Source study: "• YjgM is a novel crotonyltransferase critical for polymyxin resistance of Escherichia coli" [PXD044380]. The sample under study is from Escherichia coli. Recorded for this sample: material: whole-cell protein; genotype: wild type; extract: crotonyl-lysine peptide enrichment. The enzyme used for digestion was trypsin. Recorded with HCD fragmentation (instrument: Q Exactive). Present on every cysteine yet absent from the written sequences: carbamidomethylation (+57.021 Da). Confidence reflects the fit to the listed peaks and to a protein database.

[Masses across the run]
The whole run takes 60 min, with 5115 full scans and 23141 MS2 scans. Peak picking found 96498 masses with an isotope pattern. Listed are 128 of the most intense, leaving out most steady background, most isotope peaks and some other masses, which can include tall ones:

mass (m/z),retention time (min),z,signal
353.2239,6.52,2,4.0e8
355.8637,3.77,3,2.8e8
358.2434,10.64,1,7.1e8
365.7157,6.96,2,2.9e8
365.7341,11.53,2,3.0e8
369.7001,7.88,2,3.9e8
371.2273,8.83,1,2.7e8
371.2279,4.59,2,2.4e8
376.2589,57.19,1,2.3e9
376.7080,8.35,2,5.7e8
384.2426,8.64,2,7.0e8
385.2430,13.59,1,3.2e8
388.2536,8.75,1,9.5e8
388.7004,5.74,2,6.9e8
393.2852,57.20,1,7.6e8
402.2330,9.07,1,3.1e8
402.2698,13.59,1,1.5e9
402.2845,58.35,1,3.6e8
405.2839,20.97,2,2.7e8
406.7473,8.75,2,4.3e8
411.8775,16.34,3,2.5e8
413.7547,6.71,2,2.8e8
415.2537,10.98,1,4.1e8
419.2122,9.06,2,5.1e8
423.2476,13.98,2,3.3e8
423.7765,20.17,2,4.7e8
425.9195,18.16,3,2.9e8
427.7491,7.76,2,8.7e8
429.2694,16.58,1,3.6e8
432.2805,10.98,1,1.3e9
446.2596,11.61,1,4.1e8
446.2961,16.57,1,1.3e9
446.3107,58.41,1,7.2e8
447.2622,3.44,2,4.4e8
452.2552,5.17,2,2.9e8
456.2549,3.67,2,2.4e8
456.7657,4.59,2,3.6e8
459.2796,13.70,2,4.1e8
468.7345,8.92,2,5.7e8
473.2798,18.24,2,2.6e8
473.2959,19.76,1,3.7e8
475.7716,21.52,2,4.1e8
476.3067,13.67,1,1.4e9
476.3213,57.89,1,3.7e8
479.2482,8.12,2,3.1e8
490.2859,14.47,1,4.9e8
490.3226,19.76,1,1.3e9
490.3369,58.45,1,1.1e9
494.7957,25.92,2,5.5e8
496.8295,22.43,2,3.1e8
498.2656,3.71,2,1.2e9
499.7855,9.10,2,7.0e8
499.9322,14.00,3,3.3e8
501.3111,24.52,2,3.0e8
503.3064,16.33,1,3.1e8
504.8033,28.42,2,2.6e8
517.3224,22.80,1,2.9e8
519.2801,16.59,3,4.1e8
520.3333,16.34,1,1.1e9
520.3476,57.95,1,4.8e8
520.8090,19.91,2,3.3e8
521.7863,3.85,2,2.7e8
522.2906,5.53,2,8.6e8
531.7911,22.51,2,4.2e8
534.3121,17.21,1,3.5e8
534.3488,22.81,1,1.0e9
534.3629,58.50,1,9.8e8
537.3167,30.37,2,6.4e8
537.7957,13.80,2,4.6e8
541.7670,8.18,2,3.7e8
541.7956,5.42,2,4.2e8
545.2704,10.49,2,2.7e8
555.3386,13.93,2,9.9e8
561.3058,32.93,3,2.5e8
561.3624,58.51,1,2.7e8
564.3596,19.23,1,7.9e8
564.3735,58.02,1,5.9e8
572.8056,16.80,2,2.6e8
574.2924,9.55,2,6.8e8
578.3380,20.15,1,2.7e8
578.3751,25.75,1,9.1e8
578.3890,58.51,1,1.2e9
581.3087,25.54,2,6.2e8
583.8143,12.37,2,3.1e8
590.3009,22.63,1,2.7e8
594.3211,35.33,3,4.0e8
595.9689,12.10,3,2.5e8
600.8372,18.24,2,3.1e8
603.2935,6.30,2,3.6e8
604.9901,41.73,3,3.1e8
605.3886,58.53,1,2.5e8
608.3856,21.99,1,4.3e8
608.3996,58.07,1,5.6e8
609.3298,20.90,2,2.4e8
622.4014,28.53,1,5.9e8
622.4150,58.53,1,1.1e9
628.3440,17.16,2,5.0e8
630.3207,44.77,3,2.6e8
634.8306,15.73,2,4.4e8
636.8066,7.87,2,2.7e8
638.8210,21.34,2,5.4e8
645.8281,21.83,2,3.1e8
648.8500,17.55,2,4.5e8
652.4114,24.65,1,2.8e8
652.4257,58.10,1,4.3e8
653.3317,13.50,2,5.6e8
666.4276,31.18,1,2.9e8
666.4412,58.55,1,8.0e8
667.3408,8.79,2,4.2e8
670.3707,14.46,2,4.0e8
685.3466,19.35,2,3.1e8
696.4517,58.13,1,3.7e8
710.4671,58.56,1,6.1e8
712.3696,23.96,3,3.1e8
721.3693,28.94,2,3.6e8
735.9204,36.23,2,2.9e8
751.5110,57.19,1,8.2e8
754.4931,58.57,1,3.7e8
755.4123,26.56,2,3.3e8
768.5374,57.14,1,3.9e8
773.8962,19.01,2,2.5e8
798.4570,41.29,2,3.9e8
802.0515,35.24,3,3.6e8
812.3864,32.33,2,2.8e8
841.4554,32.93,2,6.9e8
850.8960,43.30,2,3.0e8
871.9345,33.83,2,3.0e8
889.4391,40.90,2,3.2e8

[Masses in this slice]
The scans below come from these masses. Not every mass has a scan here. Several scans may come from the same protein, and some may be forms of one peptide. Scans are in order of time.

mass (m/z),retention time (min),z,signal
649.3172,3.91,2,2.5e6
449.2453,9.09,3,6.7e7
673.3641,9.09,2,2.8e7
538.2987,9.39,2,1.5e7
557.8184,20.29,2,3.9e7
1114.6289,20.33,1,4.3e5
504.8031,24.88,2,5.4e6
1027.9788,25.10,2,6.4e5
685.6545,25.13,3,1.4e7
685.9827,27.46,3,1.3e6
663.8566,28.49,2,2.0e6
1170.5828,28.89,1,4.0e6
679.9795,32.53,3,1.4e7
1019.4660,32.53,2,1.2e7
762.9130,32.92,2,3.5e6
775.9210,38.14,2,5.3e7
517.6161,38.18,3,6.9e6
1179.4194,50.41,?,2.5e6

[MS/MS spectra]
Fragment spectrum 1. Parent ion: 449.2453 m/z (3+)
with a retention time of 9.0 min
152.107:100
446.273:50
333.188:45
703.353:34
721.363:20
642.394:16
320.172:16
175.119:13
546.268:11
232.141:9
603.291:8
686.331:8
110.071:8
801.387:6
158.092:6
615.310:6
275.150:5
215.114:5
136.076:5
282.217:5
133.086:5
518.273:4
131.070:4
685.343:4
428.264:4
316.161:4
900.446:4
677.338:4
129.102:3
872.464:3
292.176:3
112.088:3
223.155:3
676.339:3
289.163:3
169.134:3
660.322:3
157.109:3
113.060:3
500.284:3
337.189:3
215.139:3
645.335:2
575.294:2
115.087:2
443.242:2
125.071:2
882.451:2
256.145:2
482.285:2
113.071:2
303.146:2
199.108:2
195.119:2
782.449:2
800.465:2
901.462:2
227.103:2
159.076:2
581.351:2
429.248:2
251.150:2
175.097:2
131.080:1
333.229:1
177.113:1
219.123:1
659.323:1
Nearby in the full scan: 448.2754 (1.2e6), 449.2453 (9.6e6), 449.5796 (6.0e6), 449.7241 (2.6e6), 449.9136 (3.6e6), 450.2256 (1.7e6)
Call: RYPEGTK(+68.03)LTGR
Certainty: 0.99
Next best: none
Source protein: Small ribosomal subunit protein bS1 (rpsA, P0AG69)
Peak annotations:
y_1 175.119
y_2 232.141
y_3 333.188
y_4 446.273
y_5 642.394
y_7 800.465
b_2 320.172
b_4 546.268
b_5 603.291
y_1-H2O 157.109
y_1-NH3 158.092
y_2-NH3 215.114
y_3-NH3 316.161
y_4-H2O 428.264
y_4-NH3 429.248
y_7-H2O 782.449
b_2-NH3 303.146
b_6-H2O 686.331
b_7-H2O 882.451
a_2 292.176
a_4 518.273
a_5 575.294
precursor-H2O 3+ 443.242
internal GT-CO 131.080
internal GT 159.076
internal PE-CO 199.108
internal LT 215.139
internal PE 227.103
R-NH3 immonium 112.088
Y immonium 136.076

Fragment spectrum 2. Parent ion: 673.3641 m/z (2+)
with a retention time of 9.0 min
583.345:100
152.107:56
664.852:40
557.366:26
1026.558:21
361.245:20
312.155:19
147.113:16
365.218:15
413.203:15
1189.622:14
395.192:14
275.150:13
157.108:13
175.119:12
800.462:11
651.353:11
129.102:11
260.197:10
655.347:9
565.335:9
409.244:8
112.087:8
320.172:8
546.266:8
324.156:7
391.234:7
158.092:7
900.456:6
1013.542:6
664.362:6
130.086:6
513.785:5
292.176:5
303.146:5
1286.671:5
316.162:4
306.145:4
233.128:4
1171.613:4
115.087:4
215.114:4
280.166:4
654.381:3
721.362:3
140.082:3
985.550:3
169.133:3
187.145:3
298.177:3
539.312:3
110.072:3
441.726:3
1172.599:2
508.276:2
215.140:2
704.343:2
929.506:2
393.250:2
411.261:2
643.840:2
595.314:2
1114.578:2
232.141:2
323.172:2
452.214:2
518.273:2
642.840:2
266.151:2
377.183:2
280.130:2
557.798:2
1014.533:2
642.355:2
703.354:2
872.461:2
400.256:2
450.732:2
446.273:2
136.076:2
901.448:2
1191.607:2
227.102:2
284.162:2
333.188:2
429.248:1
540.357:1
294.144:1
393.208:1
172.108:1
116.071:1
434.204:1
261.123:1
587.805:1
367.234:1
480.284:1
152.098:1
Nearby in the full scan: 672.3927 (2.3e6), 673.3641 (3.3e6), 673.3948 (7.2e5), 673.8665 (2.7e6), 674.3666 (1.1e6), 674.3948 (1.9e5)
Same neutral mass as scan 1, in a different charge state and at about the same time. Shared peaks include that scan's b_2, b_4, y_1, y_2, y_3, y_4 and y_7.
Call: RYPEGTK(+68.03)LTGR
Certainty: 0.99
Next best: none
Source protein: Small ribosomal subunit protein bS1 (rpsA, P0AG69)
Peak annotations:
y_1 175.119
y_2 232.141
y_3 333.188
y_4 446.273
y_7 800.462
y_8 929.506
y_9 1026.558
y_9 2+ 513.785
y_10 1189.622
y_10 2+ 595.314
b_2 320.172
b_4 546.266
b_6 704.343
b_7 900.456
b_7 2+ 450.732
b_8 1013.542
b_9 2+ 557.798
b_10 1171.613
y_1-H2O 157.108
y_1-NH3 158.092
y_2-NH3 215.114
y_3-NH3 316.162
y_4-NH3 429.248
y_10-NH3 1172.599
b_2-NH3 303.146
b_7-H2O 2+ 441.726
a_2 292.176
a_4 518.273
a_7 872.461
a_8 985.550
precursor-H2O 2+ 664.362
precursor-NH3 2+ 664.852
internal TK(+68.03)L-H2O 393.250
internal TK(+68.03)L 411.261
R-NH3 immonium 112.087
Y immonium 136.076

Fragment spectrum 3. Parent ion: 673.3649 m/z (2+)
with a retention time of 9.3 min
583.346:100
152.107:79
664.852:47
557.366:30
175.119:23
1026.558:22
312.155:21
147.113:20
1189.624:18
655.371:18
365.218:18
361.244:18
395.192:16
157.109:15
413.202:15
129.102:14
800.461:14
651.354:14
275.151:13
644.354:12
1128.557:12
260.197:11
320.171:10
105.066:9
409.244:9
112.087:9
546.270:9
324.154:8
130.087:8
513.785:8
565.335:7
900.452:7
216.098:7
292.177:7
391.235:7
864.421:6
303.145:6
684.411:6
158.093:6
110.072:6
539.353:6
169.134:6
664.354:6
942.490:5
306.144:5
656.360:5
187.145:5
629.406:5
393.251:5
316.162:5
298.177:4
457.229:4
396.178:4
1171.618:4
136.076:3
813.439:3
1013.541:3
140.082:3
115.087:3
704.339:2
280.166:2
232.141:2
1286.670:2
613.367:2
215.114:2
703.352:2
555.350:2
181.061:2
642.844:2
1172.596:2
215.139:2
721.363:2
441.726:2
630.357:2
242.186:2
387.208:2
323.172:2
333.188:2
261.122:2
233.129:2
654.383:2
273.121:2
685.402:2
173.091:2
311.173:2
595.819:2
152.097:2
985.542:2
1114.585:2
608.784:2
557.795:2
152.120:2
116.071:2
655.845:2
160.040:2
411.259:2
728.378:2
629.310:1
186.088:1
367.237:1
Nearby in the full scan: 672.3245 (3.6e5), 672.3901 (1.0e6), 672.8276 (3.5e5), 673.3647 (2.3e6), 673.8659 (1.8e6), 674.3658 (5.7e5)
The same neutral mass as scan 1, in a different charge state and at about the same time. Recurring here: scan 1's b_2, b_4, y_1, y_2, y_3 and y_7.
Call: RYPEGTK(+68.03)LTGR
Certainty: 0.99
Next best: none
Source protein: Small ribosomal subunit protein bS1 (rpsA, P0AG69)
Peak annotations:
y_1 175.119
y_2 232.141
y_3 333.188
y_7 800.461
y_9 1026.558
y_9 2+ 513.785
y_10 1189.624
b_2 320.171
b_4 546.270
b_6 704.339
b_7 900.452
b_8 1013.541
b_9 1114.585
b_9 2+ 557.795
b_10 1171.618
y_1-H2O 157.109
y_1-NH3 158.093
y_2-NH3 215.114
y_3-NH3 316.162
y_10-NH3 1172.596
b_2-NH3 303.145
b_7-H2O 2+ 441.726
a_2 292.177
a_8 985.542
precursor-H2O 2+ 664.354
precursor-NH3 2+ 664.852
internal TK(+68.03)L-H2O 393.251
internal TK(+68.03)L 411.259
R-NH3 immonium 112.087
Y immonium 136.076

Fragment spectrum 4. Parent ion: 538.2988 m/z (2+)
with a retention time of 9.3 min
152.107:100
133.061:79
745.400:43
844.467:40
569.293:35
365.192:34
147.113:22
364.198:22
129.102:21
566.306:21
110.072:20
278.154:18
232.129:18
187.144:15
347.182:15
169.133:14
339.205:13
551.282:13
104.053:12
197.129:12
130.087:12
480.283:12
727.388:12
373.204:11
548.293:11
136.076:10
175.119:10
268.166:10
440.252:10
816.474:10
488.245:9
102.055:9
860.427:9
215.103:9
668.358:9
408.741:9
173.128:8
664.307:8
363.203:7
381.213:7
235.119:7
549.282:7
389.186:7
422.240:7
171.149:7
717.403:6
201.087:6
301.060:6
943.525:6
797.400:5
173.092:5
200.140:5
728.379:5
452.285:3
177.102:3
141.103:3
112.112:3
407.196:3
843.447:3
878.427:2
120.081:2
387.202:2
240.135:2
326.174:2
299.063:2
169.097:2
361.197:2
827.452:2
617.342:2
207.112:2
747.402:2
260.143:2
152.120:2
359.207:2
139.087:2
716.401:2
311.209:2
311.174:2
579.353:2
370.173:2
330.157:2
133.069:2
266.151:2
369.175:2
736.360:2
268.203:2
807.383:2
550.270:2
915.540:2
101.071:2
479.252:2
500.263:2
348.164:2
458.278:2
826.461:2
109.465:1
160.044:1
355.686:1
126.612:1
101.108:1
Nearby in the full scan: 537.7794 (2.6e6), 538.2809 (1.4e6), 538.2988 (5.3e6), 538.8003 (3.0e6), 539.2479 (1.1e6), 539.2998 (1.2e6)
Call: NIHPSK(+68.03)VVN
Certainty: 0.90
Next best: none
Source protein: Small ribosomal subunit protein bS1 (rpsA, P0AG69)
Peak annotations:
y_1 133.061
y_2 232.129
b_3 365.192
b_5 549.282
b_6 745.400
b_6 2+ 373.204
b_7 844.467
b_8 943.525
y_2-NH3 215.103
b_3-H2O 347.182
b_3-NH3 348.164
b_6-H2O 727.388
b_6-NH3 728.379
b_6-H2O 2+ 364.198
b_7-H2O 826.461
b_7-NH3 827.452
a_2 200.140
a_6 717.403
a_7 816.474
a_8 915.540
internal PSK(+68.03)-H2O 363.203
internal PSK(+68.03) 381.213
internal PSK(+68.03)V 480.283
internal PSK(+68.03)VV 579.353
H immonium 110.072

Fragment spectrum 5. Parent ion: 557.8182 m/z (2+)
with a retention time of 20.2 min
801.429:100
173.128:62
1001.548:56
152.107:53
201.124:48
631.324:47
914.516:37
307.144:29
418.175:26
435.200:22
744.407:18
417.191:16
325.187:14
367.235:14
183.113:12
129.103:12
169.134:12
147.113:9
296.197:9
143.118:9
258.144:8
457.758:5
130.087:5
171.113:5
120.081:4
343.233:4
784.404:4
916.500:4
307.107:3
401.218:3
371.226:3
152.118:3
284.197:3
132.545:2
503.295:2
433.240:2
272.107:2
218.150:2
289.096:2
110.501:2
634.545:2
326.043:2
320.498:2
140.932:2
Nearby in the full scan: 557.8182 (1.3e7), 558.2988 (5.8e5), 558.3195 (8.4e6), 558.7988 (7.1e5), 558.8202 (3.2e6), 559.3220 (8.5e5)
Call: ISLGLK(+68.03)QCK
Certainty: 0.99
Next best: none
Source protein: Small ribosomal subunit protein bS1 (rpsA, P0AG69)
Peak annotations:
y_1 147.113
y_2 307.144
y_3 435.200
y_4 631.324
y_5 744.407
y_6 801.429
y_6 2+ 401.218
y_7 914.516
y_7 2+ 457.758
y_8 1001.548
b_2 201.124
b_4 371.226
y_1-H2O 129.103
y_1-NH3 130.087
y_3-H2O 417.191
y_3-NH3 418.175
y_6-NH3 784.404
b_2-H2O 183.113
b_3-H2O 296.197
a_2 173.128
a_4 343.233
internal LG-CO 143.118
internal LG 171.113
internal SLG 258.144
internal LGL 284.197
internal QC 289.096
internal K(+68.03)Q 325.187
internal GLK(+68.03) 367.235

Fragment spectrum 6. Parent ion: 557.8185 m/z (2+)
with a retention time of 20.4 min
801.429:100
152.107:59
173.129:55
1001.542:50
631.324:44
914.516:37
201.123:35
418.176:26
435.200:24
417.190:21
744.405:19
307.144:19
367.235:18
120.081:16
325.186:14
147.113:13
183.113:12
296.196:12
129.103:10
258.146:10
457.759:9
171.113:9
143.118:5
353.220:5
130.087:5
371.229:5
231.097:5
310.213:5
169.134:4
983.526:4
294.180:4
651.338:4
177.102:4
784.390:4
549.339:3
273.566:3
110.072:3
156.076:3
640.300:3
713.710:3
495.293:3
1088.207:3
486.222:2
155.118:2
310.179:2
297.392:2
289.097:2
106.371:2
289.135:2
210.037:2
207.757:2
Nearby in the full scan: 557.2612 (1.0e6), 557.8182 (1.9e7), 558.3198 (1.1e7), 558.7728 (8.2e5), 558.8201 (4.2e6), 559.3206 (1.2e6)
Same precursor as scan 5 and at about the same time. Recurring here: that scan's y_2, y_3, y_4, y_5, y_6, y_7, y_7 2+ and y_8.
Call: ISLGLK(+68.03)QCK
Certainty: 0.99
Next best: none
Source protein: Small ribosomal subunit protein bS1 (rpsA, P0AG69)
Peak annotations:
y_1 147.113
y_2 307.144
y_3 435.200
y_4 631.324
y_5 744.405
y_6 801.429
y_7 914.516
y_7 2+ 457.759
y_8 1001.542
b_2 201.123
b_4 371.229
y_1-H2O 129.103
y_1-NH3 130.087
y_2-H2O 289.135
y_3-H2O 417.190
y_3-NH3 418.176
y_8-H2O 983.526
b_2-H2O 183.113
b_3-H2O 296.196
b_4-H2O 353.220
a_2 173.129
internal LG-CO 143.118
internal LG 171.113
internal SLG 258.146
internal QC 289.097
internal LK(+68.03) 310.213
internal K(+68.03)Q 325.186
internal GLK(+68.03) 367.235
internal GLK(+68.03)Q 495.293

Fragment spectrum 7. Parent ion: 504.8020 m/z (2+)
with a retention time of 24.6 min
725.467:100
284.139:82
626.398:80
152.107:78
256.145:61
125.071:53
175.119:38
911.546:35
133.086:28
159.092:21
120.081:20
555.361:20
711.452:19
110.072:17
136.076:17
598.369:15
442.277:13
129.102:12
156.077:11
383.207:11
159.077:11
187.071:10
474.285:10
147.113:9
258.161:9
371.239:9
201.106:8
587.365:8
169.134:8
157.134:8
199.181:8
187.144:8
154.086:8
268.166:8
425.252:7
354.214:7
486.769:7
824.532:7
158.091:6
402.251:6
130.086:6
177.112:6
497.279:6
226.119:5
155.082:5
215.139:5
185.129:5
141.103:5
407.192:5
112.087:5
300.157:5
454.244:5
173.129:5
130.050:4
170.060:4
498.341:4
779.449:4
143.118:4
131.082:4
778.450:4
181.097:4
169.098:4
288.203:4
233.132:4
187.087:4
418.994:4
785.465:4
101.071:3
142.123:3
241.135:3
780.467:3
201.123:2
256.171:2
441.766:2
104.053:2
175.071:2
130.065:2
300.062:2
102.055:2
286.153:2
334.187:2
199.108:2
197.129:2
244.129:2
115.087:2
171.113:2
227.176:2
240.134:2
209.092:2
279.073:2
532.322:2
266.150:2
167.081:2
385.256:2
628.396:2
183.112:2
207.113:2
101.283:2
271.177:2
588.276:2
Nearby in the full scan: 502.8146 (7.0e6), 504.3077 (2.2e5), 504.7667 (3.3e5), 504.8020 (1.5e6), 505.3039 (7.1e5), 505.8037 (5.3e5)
Call: PWVAIAK(+68.03)R
Certainty: 0.90
Next best: none
Source protein: Small ribosomal subunit protein bS1 (rpsA, P0AG69)
Peak annotations:
y_1 175.119
y_2 371.239
y_3 442.277
y_4 555.361
y_5 626.398
y_6 725.467
y_7 911.546
b_2 284.139
b_3 383.207
b_4 454.244
y_1-NH3 158.091
y_2-NH3 354.214
y_3-NH3 425.252
a_2 256.145
internal VA-CO 143.118
internal AI-CO 157.134
internal VA 171.113
internal AI 185.129
internal WV-CO 258.161
internal AK(+68.03) 268.166
internal WV 286.153
R-NH3 immonium 112.087
W immonium 159.092

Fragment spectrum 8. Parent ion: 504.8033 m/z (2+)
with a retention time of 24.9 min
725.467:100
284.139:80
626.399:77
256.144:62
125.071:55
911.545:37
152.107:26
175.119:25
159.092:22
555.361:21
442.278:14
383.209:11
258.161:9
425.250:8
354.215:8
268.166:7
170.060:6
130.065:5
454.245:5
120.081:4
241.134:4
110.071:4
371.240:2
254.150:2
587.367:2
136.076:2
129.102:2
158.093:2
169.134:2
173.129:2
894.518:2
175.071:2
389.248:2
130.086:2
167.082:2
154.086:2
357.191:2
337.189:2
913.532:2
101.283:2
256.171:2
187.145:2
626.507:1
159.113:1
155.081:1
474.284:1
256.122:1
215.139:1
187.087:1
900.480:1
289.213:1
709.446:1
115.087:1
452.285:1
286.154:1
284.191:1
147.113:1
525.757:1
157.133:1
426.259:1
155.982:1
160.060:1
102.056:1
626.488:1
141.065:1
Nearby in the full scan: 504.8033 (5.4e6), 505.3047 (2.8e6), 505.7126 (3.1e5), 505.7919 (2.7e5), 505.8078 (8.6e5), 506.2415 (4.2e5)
The same precursor as scan 7 and at about the same time. Shared peaks include that scan's b_4, y_1, y_2, y_3, y_4, y_5, y_6 and y_7.
Call: PWVAIAK(+68.03)R
Certainty: 0.90
Next best: none
Source protein: Small ribosomal subunit protein bS1 (rpsA, P0AG69)
Peak annotations:
y_1 175.119
y_2 371.240
y_3 442.278
y_4 555.361
y_5 626.399
y_6 725.467
y_7 911.545
b_2 284.139
b_3 383.209
b_4 454.245
y_1-NH3 158.093
y_2-NH3 354.215
y_3-NH3 425.250
y_7-NH3 894.518
a_2 256.144
internal WV-CO 258.161
internal AK(+68.03) 268.166
internal WV 286.154
internal WVA 357.191
internal AIAK(+68.03) 452.285
W immonium 159.092

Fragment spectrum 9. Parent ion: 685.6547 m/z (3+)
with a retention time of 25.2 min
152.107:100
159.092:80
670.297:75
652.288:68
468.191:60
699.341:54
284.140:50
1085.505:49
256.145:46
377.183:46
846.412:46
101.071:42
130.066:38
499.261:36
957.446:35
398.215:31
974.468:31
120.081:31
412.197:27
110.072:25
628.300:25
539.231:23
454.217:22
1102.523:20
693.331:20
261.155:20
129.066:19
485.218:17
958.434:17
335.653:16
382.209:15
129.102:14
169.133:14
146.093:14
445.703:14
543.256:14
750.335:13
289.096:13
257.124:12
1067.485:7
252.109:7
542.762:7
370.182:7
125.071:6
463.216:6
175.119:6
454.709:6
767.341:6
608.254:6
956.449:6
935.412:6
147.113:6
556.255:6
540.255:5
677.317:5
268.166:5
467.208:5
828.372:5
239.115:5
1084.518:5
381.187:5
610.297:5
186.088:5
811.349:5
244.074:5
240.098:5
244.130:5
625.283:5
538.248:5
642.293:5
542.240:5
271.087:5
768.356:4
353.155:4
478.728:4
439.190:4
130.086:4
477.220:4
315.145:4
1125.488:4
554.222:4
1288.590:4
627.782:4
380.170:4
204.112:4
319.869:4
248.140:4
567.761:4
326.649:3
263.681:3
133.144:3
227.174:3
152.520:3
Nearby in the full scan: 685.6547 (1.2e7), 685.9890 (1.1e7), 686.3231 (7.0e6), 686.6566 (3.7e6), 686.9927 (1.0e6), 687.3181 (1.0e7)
Call: QCK(+68.03)ANPWQQFAETHNK
Certainty: 0.99
Next best: none
Source protein: Small ribosomal subunit protein bS1 (rpsA, P0AG69)
Peak annotations:
y_1 147.113
y_2 261.155
y_3 398.215
y_4 499.261
y_5 628.300
y_6 699.341
y_7 846.412
y_8 974.468
y_9 1102.523
y_10 1288.590
y_11 2+ 693.331
b_2 289.096
b_3 485.218
b_4 556.255
b_5 670.297
b_5 2+ 335.653
b_6 767.341
b_7 2+ 477.220
y_1-H2O 129.102
y_1-NH3 130.086
y_2-NH3 244.130
y_3-NH3 381.187
y_5-H2O 610.297
y_8-H2O 956.449
y_8-NH3 957.446
y_8-H2O 2+ 478.728
y_9-H2O 1084.518
y_9-NH3 1085.505
y_9-H2O 2+ 542.762
y_9-NH3 2+ 543.256
b_2-H2O 271.087
b_3-H2O 467.208
b_3-NH3 468.191
b_4-H2O 538.248
b_4-NH3 539.231
b_5-H2O 652.288
b_5-H2O 2+ 326.649
b_7-H2O 935.412
a_1 101.071
internal AN 186.088
internal TH 239.115
internal HN 252.109
internal PW-CO 256.145
internal QQ 257.124
internal K(+68.03)A 268.166
internal PW 284.140
internal WQ 315.145
internal THN 353.155
internal K(+68.03)AN 382.209
internal PWQ 412.197
internal AETH 439.190
internal PWQQ 540.255
internal CK(+68.03)AN 542.240
H immonium 110.072
F immonium 120.081
W immonium 159.092

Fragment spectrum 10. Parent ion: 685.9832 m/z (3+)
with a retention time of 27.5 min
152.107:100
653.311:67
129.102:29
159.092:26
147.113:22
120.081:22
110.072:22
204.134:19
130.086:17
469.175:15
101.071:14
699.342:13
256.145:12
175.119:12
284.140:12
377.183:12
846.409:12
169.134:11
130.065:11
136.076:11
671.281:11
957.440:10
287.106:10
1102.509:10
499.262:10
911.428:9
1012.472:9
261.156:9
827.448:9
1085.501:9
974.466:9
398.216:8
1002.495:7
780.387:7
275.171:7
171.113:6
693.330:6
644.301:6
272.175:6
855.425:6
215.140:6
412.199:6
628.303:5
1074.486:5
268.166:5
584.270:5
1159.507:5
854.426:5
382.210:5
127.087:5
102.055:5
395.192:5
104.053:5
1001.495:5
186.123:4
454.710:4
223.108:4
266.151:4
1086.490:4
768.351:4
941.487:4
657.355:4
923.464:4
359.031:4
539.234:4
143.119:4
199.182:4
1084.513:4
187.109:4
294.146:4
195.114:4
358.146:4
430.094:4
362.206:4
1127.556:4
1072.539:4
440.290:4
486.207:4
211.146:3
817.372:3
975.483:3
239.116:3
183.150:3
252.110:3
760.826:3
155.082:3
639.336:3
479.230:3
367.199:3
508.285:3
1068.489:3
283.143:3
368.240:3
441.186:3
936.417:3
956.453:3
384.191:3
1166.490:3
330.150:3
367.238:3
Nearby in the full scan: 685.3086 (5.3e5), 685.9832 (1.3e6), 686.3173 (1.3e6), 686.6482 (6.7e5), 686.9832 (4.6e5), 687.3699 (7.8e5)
Compared with scan 9, this peptide measures about 0.99 Da heavier. Shared peaks include that scan's y_2, y_3, y_4, y_5, y_6, y_7, y_8 and y_11 2+. Moved by the same mass: that scan's b_3 to 486.207, b_5 to 671.281.
Call: Q(+0.98)CK(+68.03)ANPWQQFAETHNK
Certainty: 0.55
Next best: QCK(+68.03)AN(+0.98)PWQQFAETHNK (0.35)
Source protein: Small ribosomal subunit protein bS1 (rpsA, P0AG69)
Peak annotations, taking the likeliest candidate:
y_1 147.113
y_2 261.156
y_3 398.216
y_4 499.262
y_5 628.303
y_6 699.342
y_7 846.409
y_8 974.466
y_11 2+ 693.330
b_3 486.207
b_5 671.281
y_1-H2O 129.102
y_1-NH3 130.086
y_8-H2O 956.453
y_8-NH3 957.440
y_8-NH3 2+ 479.230
y_9-H2O 1084.513
y_9-NH3 1085.501
b_3-NH3 469.175
b_4-H2O 539.234
a_1 102.055
internal K(+68.03)AN 382.210
internal PWQ 412.199
Q immonium 101.071
H immonium 110.072
F immonium 120.081
W immonium 159.092

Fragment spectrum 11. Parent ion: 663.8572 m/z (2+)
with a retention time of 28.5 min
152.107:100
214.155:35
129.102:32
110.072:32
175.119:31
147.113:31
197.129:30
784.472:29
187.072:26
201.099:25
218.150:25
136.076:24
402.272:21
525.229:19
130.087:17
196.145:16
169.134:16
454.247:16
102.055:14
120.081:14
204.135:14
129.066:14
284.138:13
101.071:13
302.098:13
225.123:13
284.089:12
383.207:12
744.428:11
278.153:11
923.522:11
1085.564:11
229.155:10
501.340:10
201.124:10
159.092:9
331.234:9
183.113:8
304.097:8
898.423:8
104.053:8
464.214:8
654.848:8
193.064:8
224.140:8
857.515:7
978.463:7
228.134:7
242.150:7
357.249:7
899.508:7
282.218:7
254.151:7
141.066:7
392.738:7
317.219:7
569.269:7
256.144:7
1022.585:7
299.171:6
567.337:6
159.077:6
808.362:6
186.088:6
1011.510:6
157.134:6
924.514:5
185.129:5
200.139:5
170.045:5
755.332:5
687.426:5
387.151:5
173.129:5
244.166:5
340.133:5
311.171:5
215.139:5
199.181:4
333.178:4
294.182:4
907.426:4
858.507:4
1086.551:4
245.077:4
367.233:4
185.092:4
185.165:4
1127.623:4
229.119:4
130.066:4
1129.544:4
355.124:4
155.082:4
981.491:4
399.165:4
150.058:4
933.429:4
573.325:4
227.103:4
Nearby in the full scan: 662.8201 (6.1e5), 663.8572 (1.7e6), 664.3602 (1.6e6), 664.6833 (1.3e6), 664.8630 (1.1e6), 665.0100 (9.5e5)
Call: QLGEDPWVAIAK
Certainty: 0.99
Next best: none
Source protein: Small ribosomal subunit protein bS1 (rpsA, P0AG69)
Peak annotations:
y_1 147.113
y_2 218.150
y_3 331.234
y_4 402.272
y_5 501.340
y_6 687.426
y_7 784.472
y_7 2+ 392.738
y_8 899.508
y_10 1085.564
b_2 242.150
b_3 299.171
y_1-H2O 129.102
y_1-NH3 130.087
y_2-H2O 200.139
y_2-NH3 201.124
y_9-NH3 1011.510
b_2-H2O 224.140
b_2-NH3 225.123
b_5-H2O 525.229
b_7-H2O 808.362
b_8-H2O 907.426
b_9-H2O 978.463
a_1 101.071
a_2 214.155
precursor-H2O 2+ 654.848
internal GED-H2O 284.089
internal GED 302.098
internal PWV 383.207
internal DPW 399.165
internal PWVA 454.247
E immonium 102.055
W immonium 159.092

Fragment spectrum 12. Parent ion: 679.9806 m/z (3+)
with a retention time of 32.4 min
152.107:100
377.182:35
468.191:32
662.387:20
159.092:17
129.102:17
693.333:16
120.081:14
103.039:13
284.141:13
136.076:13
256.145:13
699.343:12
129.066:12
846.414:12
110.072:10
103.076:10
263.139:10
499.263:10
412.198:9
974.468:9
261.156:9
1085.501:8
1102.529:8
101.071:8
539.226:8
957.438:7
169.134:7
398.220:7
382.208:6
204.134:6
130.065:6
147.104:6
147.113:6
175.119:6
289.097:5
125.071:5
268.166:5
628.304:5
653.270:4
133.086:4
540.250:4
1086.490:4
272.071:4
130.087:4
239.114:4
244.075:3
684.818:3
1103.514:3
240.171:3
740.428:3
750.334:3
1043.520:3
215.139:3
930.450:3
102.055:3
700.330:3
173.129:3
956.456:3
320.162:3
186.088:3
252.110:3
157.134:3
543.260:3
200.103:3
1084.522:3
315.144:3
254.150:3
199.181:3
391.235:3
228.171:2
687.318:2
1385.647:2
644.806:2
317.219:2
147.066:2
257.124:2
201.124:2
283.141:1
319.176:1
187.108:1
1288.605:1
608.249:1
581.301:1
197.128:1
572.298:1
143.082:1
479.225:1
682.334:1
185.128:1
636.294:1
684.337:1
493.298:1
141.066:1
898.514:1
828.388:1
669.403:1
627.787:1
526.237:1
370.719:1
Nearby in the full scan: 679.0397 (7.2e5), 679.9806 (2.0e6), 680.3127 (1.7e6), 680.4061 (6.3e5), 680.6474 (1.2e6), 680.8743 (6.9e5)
Relative to scan 9, this peptide measures about 17.02 Da lighter. Recurring here: that scan's y_4, y_5, y_6, y_7, y_8, y_9, y_10 and y_11 2+. Moved by the same mass: scan 9's b_2 to 272.071, b_3 to 468.191, b_4 to 539.226, b_5 to 653.270.
Call: (-17.03)-QCK(+68.03)ANPWQQFAETHNK
Certainty: 0.99
Next best: none
Source protein: Small ribosomal subunit protein bS1 (rpsA, P0AG69)
Peak annotations:
y_1 147.113
y_2 261.156
y_3 398.220
y_4 499.263
y_5 628.304
y_6 699.343
y_7 846.414
y_8 974.468
y_9 1102.529
y_10 1288.605
y_10 2+ 644.806
y_11 1385.647
y_11 2+ 693.333
b_2 272.071
b_3 468.191
b_4 539.226
b_5 653.270
y_1-H2O 129.102
y_1-NH3 130.087
y_8-H2O 956.456
y_8-NH3 957.438
y_8-NH3 2+ 479.225
y_9-H2O 1084.522
y_9-NH3 1085.501
y_9-NH3 2+ 543.260
y_10-NH3 2+ 636.294
y_11-H2O 2+ 684.337
y_11-NH3 2+ 684.818
a_2 244.075
internal ANP 283.141
internal K(+68.03)AN 382.208
internal PWQ 412.198
internal NPWQ 526.237
Q immonium 101.071
E immonium 102.055
H immonium 110.072
F immonium 120.081
W immonium 159.092

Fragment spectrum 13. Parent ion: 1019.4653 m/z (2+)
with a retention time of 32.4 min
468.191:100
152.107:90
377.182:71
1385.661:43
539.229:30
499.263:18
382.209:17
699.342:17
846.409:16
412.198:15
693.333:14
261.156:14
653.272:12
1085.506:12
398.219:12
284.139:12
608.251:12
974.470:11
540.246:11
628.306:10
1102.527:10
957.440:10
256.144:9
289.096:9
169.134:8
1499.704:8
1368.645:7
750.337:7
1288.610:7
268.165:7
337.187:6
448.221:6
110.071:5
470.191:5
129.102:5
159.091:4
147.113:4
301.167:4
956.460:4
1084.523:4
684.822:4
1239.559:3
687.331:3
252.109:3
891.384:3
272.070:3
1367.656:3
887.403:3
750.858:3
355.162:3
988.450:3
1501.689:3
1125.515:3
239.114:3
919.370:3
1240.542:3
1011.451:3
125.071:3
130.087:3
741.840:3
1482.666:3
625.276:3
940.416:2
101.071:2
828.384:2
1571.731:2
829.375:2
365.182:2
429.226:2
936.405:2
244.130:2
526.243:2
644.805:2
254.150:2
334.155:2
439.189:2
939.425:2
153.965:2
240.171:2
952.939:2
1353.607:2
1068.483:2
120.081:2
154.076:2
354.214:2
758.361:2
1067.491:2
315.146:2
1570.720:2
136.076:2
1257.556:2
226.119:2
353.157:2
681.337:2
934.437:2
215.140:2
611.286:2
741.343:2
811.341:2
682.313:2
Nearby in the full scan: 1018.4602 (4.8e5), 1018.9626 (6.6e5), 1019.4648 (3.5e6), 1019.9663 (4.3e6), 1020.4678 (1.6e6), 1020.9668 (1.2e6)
Same neutral mass as scan 12, in a different charge state and at about the same time. Shared peaks include that scan's y_6, y_7, y_8, y_9, y_10, y_10 2+, y_11 and y_11 2+.
Call: (-17.03)-QCK(+68.03)ANPWQQFAETHNK
Certainty: 0.99
Next best: none
Source protein: Small ribosomal subunit protein bS1 (rpsA, P0AG69)
Peak annotations:
y_1 147.113
y_2 261.156
y_3 398.219
y_4 499.263
y_5 628.306
y_6 699.342
y_7 846.409
y_8 974.470
y_9 1102.527
y_10 1288.610
y_10 2+ 644.805
y_11 1385.661
y_11 2+ 693.333
y_12 1499.704
b_2 272.070
b_3 468.191
b_4 539.229
b_5 653.272
b_7 936.405
y_1-H2O 129.102
y_1-NH3 130.087
y_2-NH3 244.130
y_6-H2O 681.337
y_6-NH3 682.313
y_8-H2O 956.460
y_8-NH3 957.440
y_9-H2O 1084.523
y_9-NH3 1085.506
y_11-H2O 1367.656
y_11-NH3 1368.645
y_11-NH3 2+ 684.822
y_12-NH3 1482.666
y_12-NH3 2+ 741.840
b_7-NH3 919.370
a_5 625.276
internal TH 239.114
internal K(+68.03)A-CO 240.171
internal HN 252.109
internal PW-CO 256.144
internal K(+68.03)A 268.165
internal PW 284.139
internal WQ 315.146
internal THN 353.157
internal K(+68.03)AN 382.209
internal PWQ 412.198
internal NPWQ 526.243
internal PWQQFA 758.361
Q immonium 101.071
H immonium 110.071
F immonium 120.081
W immonium 159.091

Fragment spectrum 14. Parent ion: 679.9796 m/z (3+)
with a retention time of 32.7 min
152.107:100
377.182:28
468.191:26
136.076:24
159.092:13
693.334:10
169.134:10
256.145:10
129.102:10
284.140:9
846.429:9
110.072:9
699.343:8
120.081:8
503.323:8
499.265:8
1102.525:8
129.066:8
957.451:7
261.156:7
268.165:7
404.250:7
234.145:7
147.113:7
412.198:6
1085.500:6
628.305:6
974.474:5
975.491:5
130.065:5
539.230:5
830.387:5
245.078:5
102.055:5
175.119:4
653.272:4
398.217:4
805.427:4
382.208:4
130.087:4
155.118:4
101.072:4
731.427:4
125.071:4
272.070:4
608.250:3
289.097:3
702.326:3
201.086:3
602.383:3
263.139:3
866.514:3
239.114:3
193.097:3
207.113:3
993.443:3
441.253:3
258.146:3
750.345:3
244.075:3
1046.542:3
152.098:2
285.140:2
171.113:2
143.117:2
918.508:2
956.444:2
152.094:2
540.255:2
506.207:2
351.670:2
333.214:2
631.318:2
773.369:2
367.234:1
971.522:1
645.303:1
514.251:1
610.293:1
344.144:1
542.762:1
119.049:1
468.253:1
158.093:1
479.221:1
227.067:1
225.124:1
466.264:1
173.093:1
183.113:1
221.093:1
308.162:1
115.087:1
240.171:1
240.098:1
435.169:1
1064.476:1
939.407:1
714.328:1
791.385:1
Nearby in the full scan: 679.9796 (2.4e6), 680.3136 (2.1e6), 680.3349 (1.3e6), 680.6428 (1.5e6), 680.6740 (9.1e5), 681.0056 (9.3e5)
The same neutral mass as scan 13, in a different charge state and at about the same time. Recurring here: scan 13's y_2, y_3, y_4, y_5, y_6, y_8, y_9 and y_11 2+.
Call: (-17.03)-QCK(+68.03)ANPWQQFAETHNK
Certainty: 0.99
Next best: none
Source protein: Small ribosomal subunit protein bS1 (rpsA, P0AG69)
Peak annotations:
y_1 147.113
y_2 261.156
y_3 398.217
y_4 499.265
y_5 628.305
y_6 699.343
y_8 974.474
y_9 1102.525
y_11 2+ 693.334
b_2 272.070
b_3 468.191
b_4 539.230
b_5 653.272
y_1-H2O 129.102
y_1-NH3 130.087
y_5-H2O 610.293
y_8-NH3 957.451
y_8-NH3 2+ 479.221
y_9-NH3 1085.500
y_9-H2O 2+ 542.762
a_2 244.075
internal K(+68.03)AN 382.208
internal PWQ 412.198
internal PWQQ 540.255
Q immonium 101.072
E immonium 102.055
H immonium 110.072
F immonium 120.081
W immonium 159.092

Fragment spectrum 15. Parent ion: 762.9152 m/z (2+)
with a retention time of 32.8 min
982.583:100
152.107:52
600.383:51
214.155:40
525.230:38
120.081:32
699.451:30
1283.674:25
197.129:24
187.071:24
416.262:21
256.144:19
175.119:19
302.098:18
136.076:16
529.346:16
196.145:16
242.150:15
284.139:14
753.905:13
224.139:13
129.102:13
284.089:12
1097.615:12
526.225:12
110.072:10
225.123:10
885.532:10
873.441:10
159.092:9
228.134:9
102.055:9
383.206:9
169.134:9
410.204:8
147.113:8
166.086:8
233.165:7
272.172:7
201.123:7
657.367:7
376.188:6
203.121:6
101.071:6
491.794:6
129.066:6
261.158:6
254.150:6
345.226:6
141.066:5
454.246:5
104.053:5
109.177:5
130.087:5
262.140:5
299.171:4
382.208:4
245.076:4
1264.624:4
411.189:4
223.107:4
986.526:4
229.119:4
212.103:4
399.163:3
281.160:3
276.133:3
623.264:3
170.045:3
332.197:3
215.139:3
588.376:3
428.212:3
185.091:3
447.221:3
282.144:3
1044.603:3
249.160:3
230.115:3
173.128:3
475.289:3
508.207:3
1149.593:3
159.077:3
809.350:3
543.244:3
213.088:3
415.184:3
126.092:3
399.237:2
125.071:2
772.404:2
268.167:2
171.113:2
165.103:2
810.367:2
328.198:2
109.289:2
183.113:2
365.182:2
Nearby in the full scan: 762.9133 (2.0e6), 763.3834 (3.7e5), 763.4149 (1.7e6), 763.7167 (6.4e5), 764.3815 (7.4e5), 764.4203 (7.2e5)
Against scan 11, this peptide measures about 198.12 Da heavier. Shared peaks include scan 11's b_2 and b_3. Shifted by that mass: scan 11's y_1 to 345.226 (y_2 here), y_2 to 416.262 (y_3 here), y_3 to 529.346 (y_4 here), y_4 to 600.383 (y_5 here), y_5 to 699.451 (y_6 here).
Call: QLGEDPWVAIAK(+42.01)R
Certainty: 0.90
Next best: none
Source protein: Small ribosomal subunit protein bS1 (rpsA, P0AG69)
Peak annotations:
y_1 175.119
y_2 345.226
y_3 416.262
y_4 529.346
y_5 600.383
y_6 699.451
y_7 885.532
y_8 982.583
y_8 2+ 491.794
y_9 1097.615
y_11 1283.674
b_2 242.150
b_3 299.171
b_4 428.212
b_5 543.244
y_2-NH3 328.198
y_3-NH3 399.237
b_2-H2O 224.139
b_2-NH3 225.123
b_3-H2O 281.160
b_3-NH3 282.144
b_4-H2O 410.204
b_4-NH3 411.189
b_5-H2O 525.230
b_6-NH3 623.264
b_7-NH3 809.350
a_1 101.071
a_2 214.155
precursor-H2O 2+ 753.905
internal GE-CO 159.077
internal LG 171.113
internal DP-CO 185.091
internal GE 187.071
internal DP 213.088
internal ED 245.076
internal PW-CO 256.144
internal GED-H2O 284.089
internal PW 284.139
internal GED 302.098
internal PWV 383.206
internal LGED 415.184
internal PWVA 454.246
E immonium 102.055
K(ac)-NH3 immonium 126.092
W immonium 159.092

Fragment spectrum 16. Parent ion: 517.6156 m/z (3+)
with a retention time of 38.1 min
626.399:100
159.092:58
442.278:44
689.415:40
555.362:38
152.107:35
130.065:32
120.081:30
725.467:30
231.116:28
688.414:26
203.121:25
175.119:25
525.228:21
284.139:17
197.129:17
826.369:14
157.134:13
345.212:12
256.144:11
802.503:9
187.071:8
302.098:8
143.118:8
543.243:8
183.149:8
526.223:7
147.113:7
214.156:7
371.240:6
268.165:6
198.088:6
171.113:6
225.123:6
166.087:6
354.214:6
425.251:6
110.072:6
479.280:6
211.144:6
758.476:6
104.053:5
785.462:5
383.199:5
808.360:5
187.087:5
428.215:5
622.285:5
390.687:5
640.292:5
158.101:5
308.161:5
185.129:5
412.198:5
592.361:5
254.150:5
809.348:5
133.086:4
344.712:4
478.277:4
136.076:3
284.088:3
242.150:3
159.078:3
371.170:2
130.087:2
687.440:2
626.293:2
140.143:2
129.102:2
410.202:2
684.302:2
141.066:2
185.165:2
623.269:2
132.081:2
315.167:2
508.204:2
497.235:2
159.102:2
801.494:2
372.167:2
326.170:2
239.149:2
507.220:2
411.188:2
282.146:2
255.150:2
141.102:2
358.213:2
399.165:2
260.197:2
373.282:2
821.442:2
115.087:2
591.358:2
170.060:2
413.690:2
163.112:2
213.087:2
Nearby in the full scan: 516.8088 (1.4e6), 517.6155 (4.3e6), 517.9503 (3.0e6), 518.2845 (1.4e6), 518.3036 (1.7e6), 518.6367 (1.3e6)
Compared with scan 8, this peptide measures about 542.23 Da heavier. The peaks in common include that scan's y_1, y_2, y_3, y_4, y_5 and y_6. Shifted by that mass: that scan's b_2 to 826.369 (b_7 here).
Call: QLGEDPWVAIAK(+68.03)R
Certainty: 0.99
Next best: none
Source protein: Small ribosomal subunit protein bS1 (rpsA, P0AG69)
Peak annotations:
y_1 175.119
y_2 371.240
y_3 442.278
y_4 555.362
y_5 626.399
y_6 725.467
b_2 242.150
b_4 428.215
b_5 543.243
b_6 640.292
b_7 826.369
y_2-NH3 354.214
y_3-NH3 425.251
b_2-NH3 225.123
b_3-NH3 282.146
b_4-H2O 410.202
b_4-NH3 411.188
b_5-H2O 525.228
b_6-H2O 622.285
b_6-NH3 623.269
b_7-H2O 808.360
b_7-NH3 809.348
a_2 214.156
internal LG-CO 143.118
internal AI-CO 157.134
internal GE-CO 159.078
internal LG 171.113
internal AI 185.129
internal GE 187.071
internal DP 213.087
internal PW-CO 256.144
internal AK(+68.03) 268.165
internal GED-H2O 284.088
internal PW 284.139
internal GED 302.098
internal DPW 399.165
W immonium 159.092

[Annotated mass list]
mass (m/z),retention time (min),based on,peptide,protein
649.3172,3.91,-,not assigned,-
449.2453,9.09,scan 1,RYPEGTK(+68.03)LTGR,rpsA
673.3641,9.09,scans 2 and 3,RYPEGTK(+68.03)LTGR,rpsA
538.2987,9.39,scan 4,NIHPSK(+68.03)VVN,rpsA
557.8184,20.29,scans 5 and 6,ISLGLK(+68.03)QCK,rpsA
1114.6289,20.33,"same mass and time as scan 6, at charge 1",ISLGLK(+68.03)QCK,rpsA
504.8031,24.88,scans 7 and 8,PWVAIAK(+68.03)R,rpsA
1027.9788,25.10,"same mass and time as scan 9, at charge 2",QCK(+68.03)ANPWQQFAETHNK,rpsA
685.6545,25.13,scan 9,QCK(+68.03)ANPWQQFAETHNK,rpsA
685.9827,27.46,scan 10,Q(+0.98)CK(+68.03)ANPWQQFAETHNK (uncertain),rpsA
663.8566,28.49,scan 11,QLGEDPWVAIAK,rpsA
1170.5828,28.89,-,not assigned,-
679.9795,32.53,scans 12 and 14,(-17.03)-QCK(+68.03)ANPWQQFAETHNK,rpsA
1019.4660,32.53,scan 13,(-17.03)-QCK(+68.03)ANPWQQFAETHNK,rpsA
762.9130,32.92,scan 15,QLGEDPWVAIAK(+42.01)R,rpsA
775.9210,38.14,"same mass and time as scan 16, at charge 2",QLGEDPWVAIAK(+68.03)R,rpsA
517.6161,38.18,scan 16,QLGEDPWVAIAK(+68.03)R,rpsA
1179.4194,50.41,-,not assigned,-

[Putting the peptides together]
- Scans 1, 2, 3, 4, 5, 6, 7, 8, 9, 10, 11, 12, 13, 14, 15 and 16: 7 peptides of Small ribosomal subunit protein bS1 (rpsA, P0AG69). These scans cover residues 261-283, 315-323 and 342-363 of its 557 residues.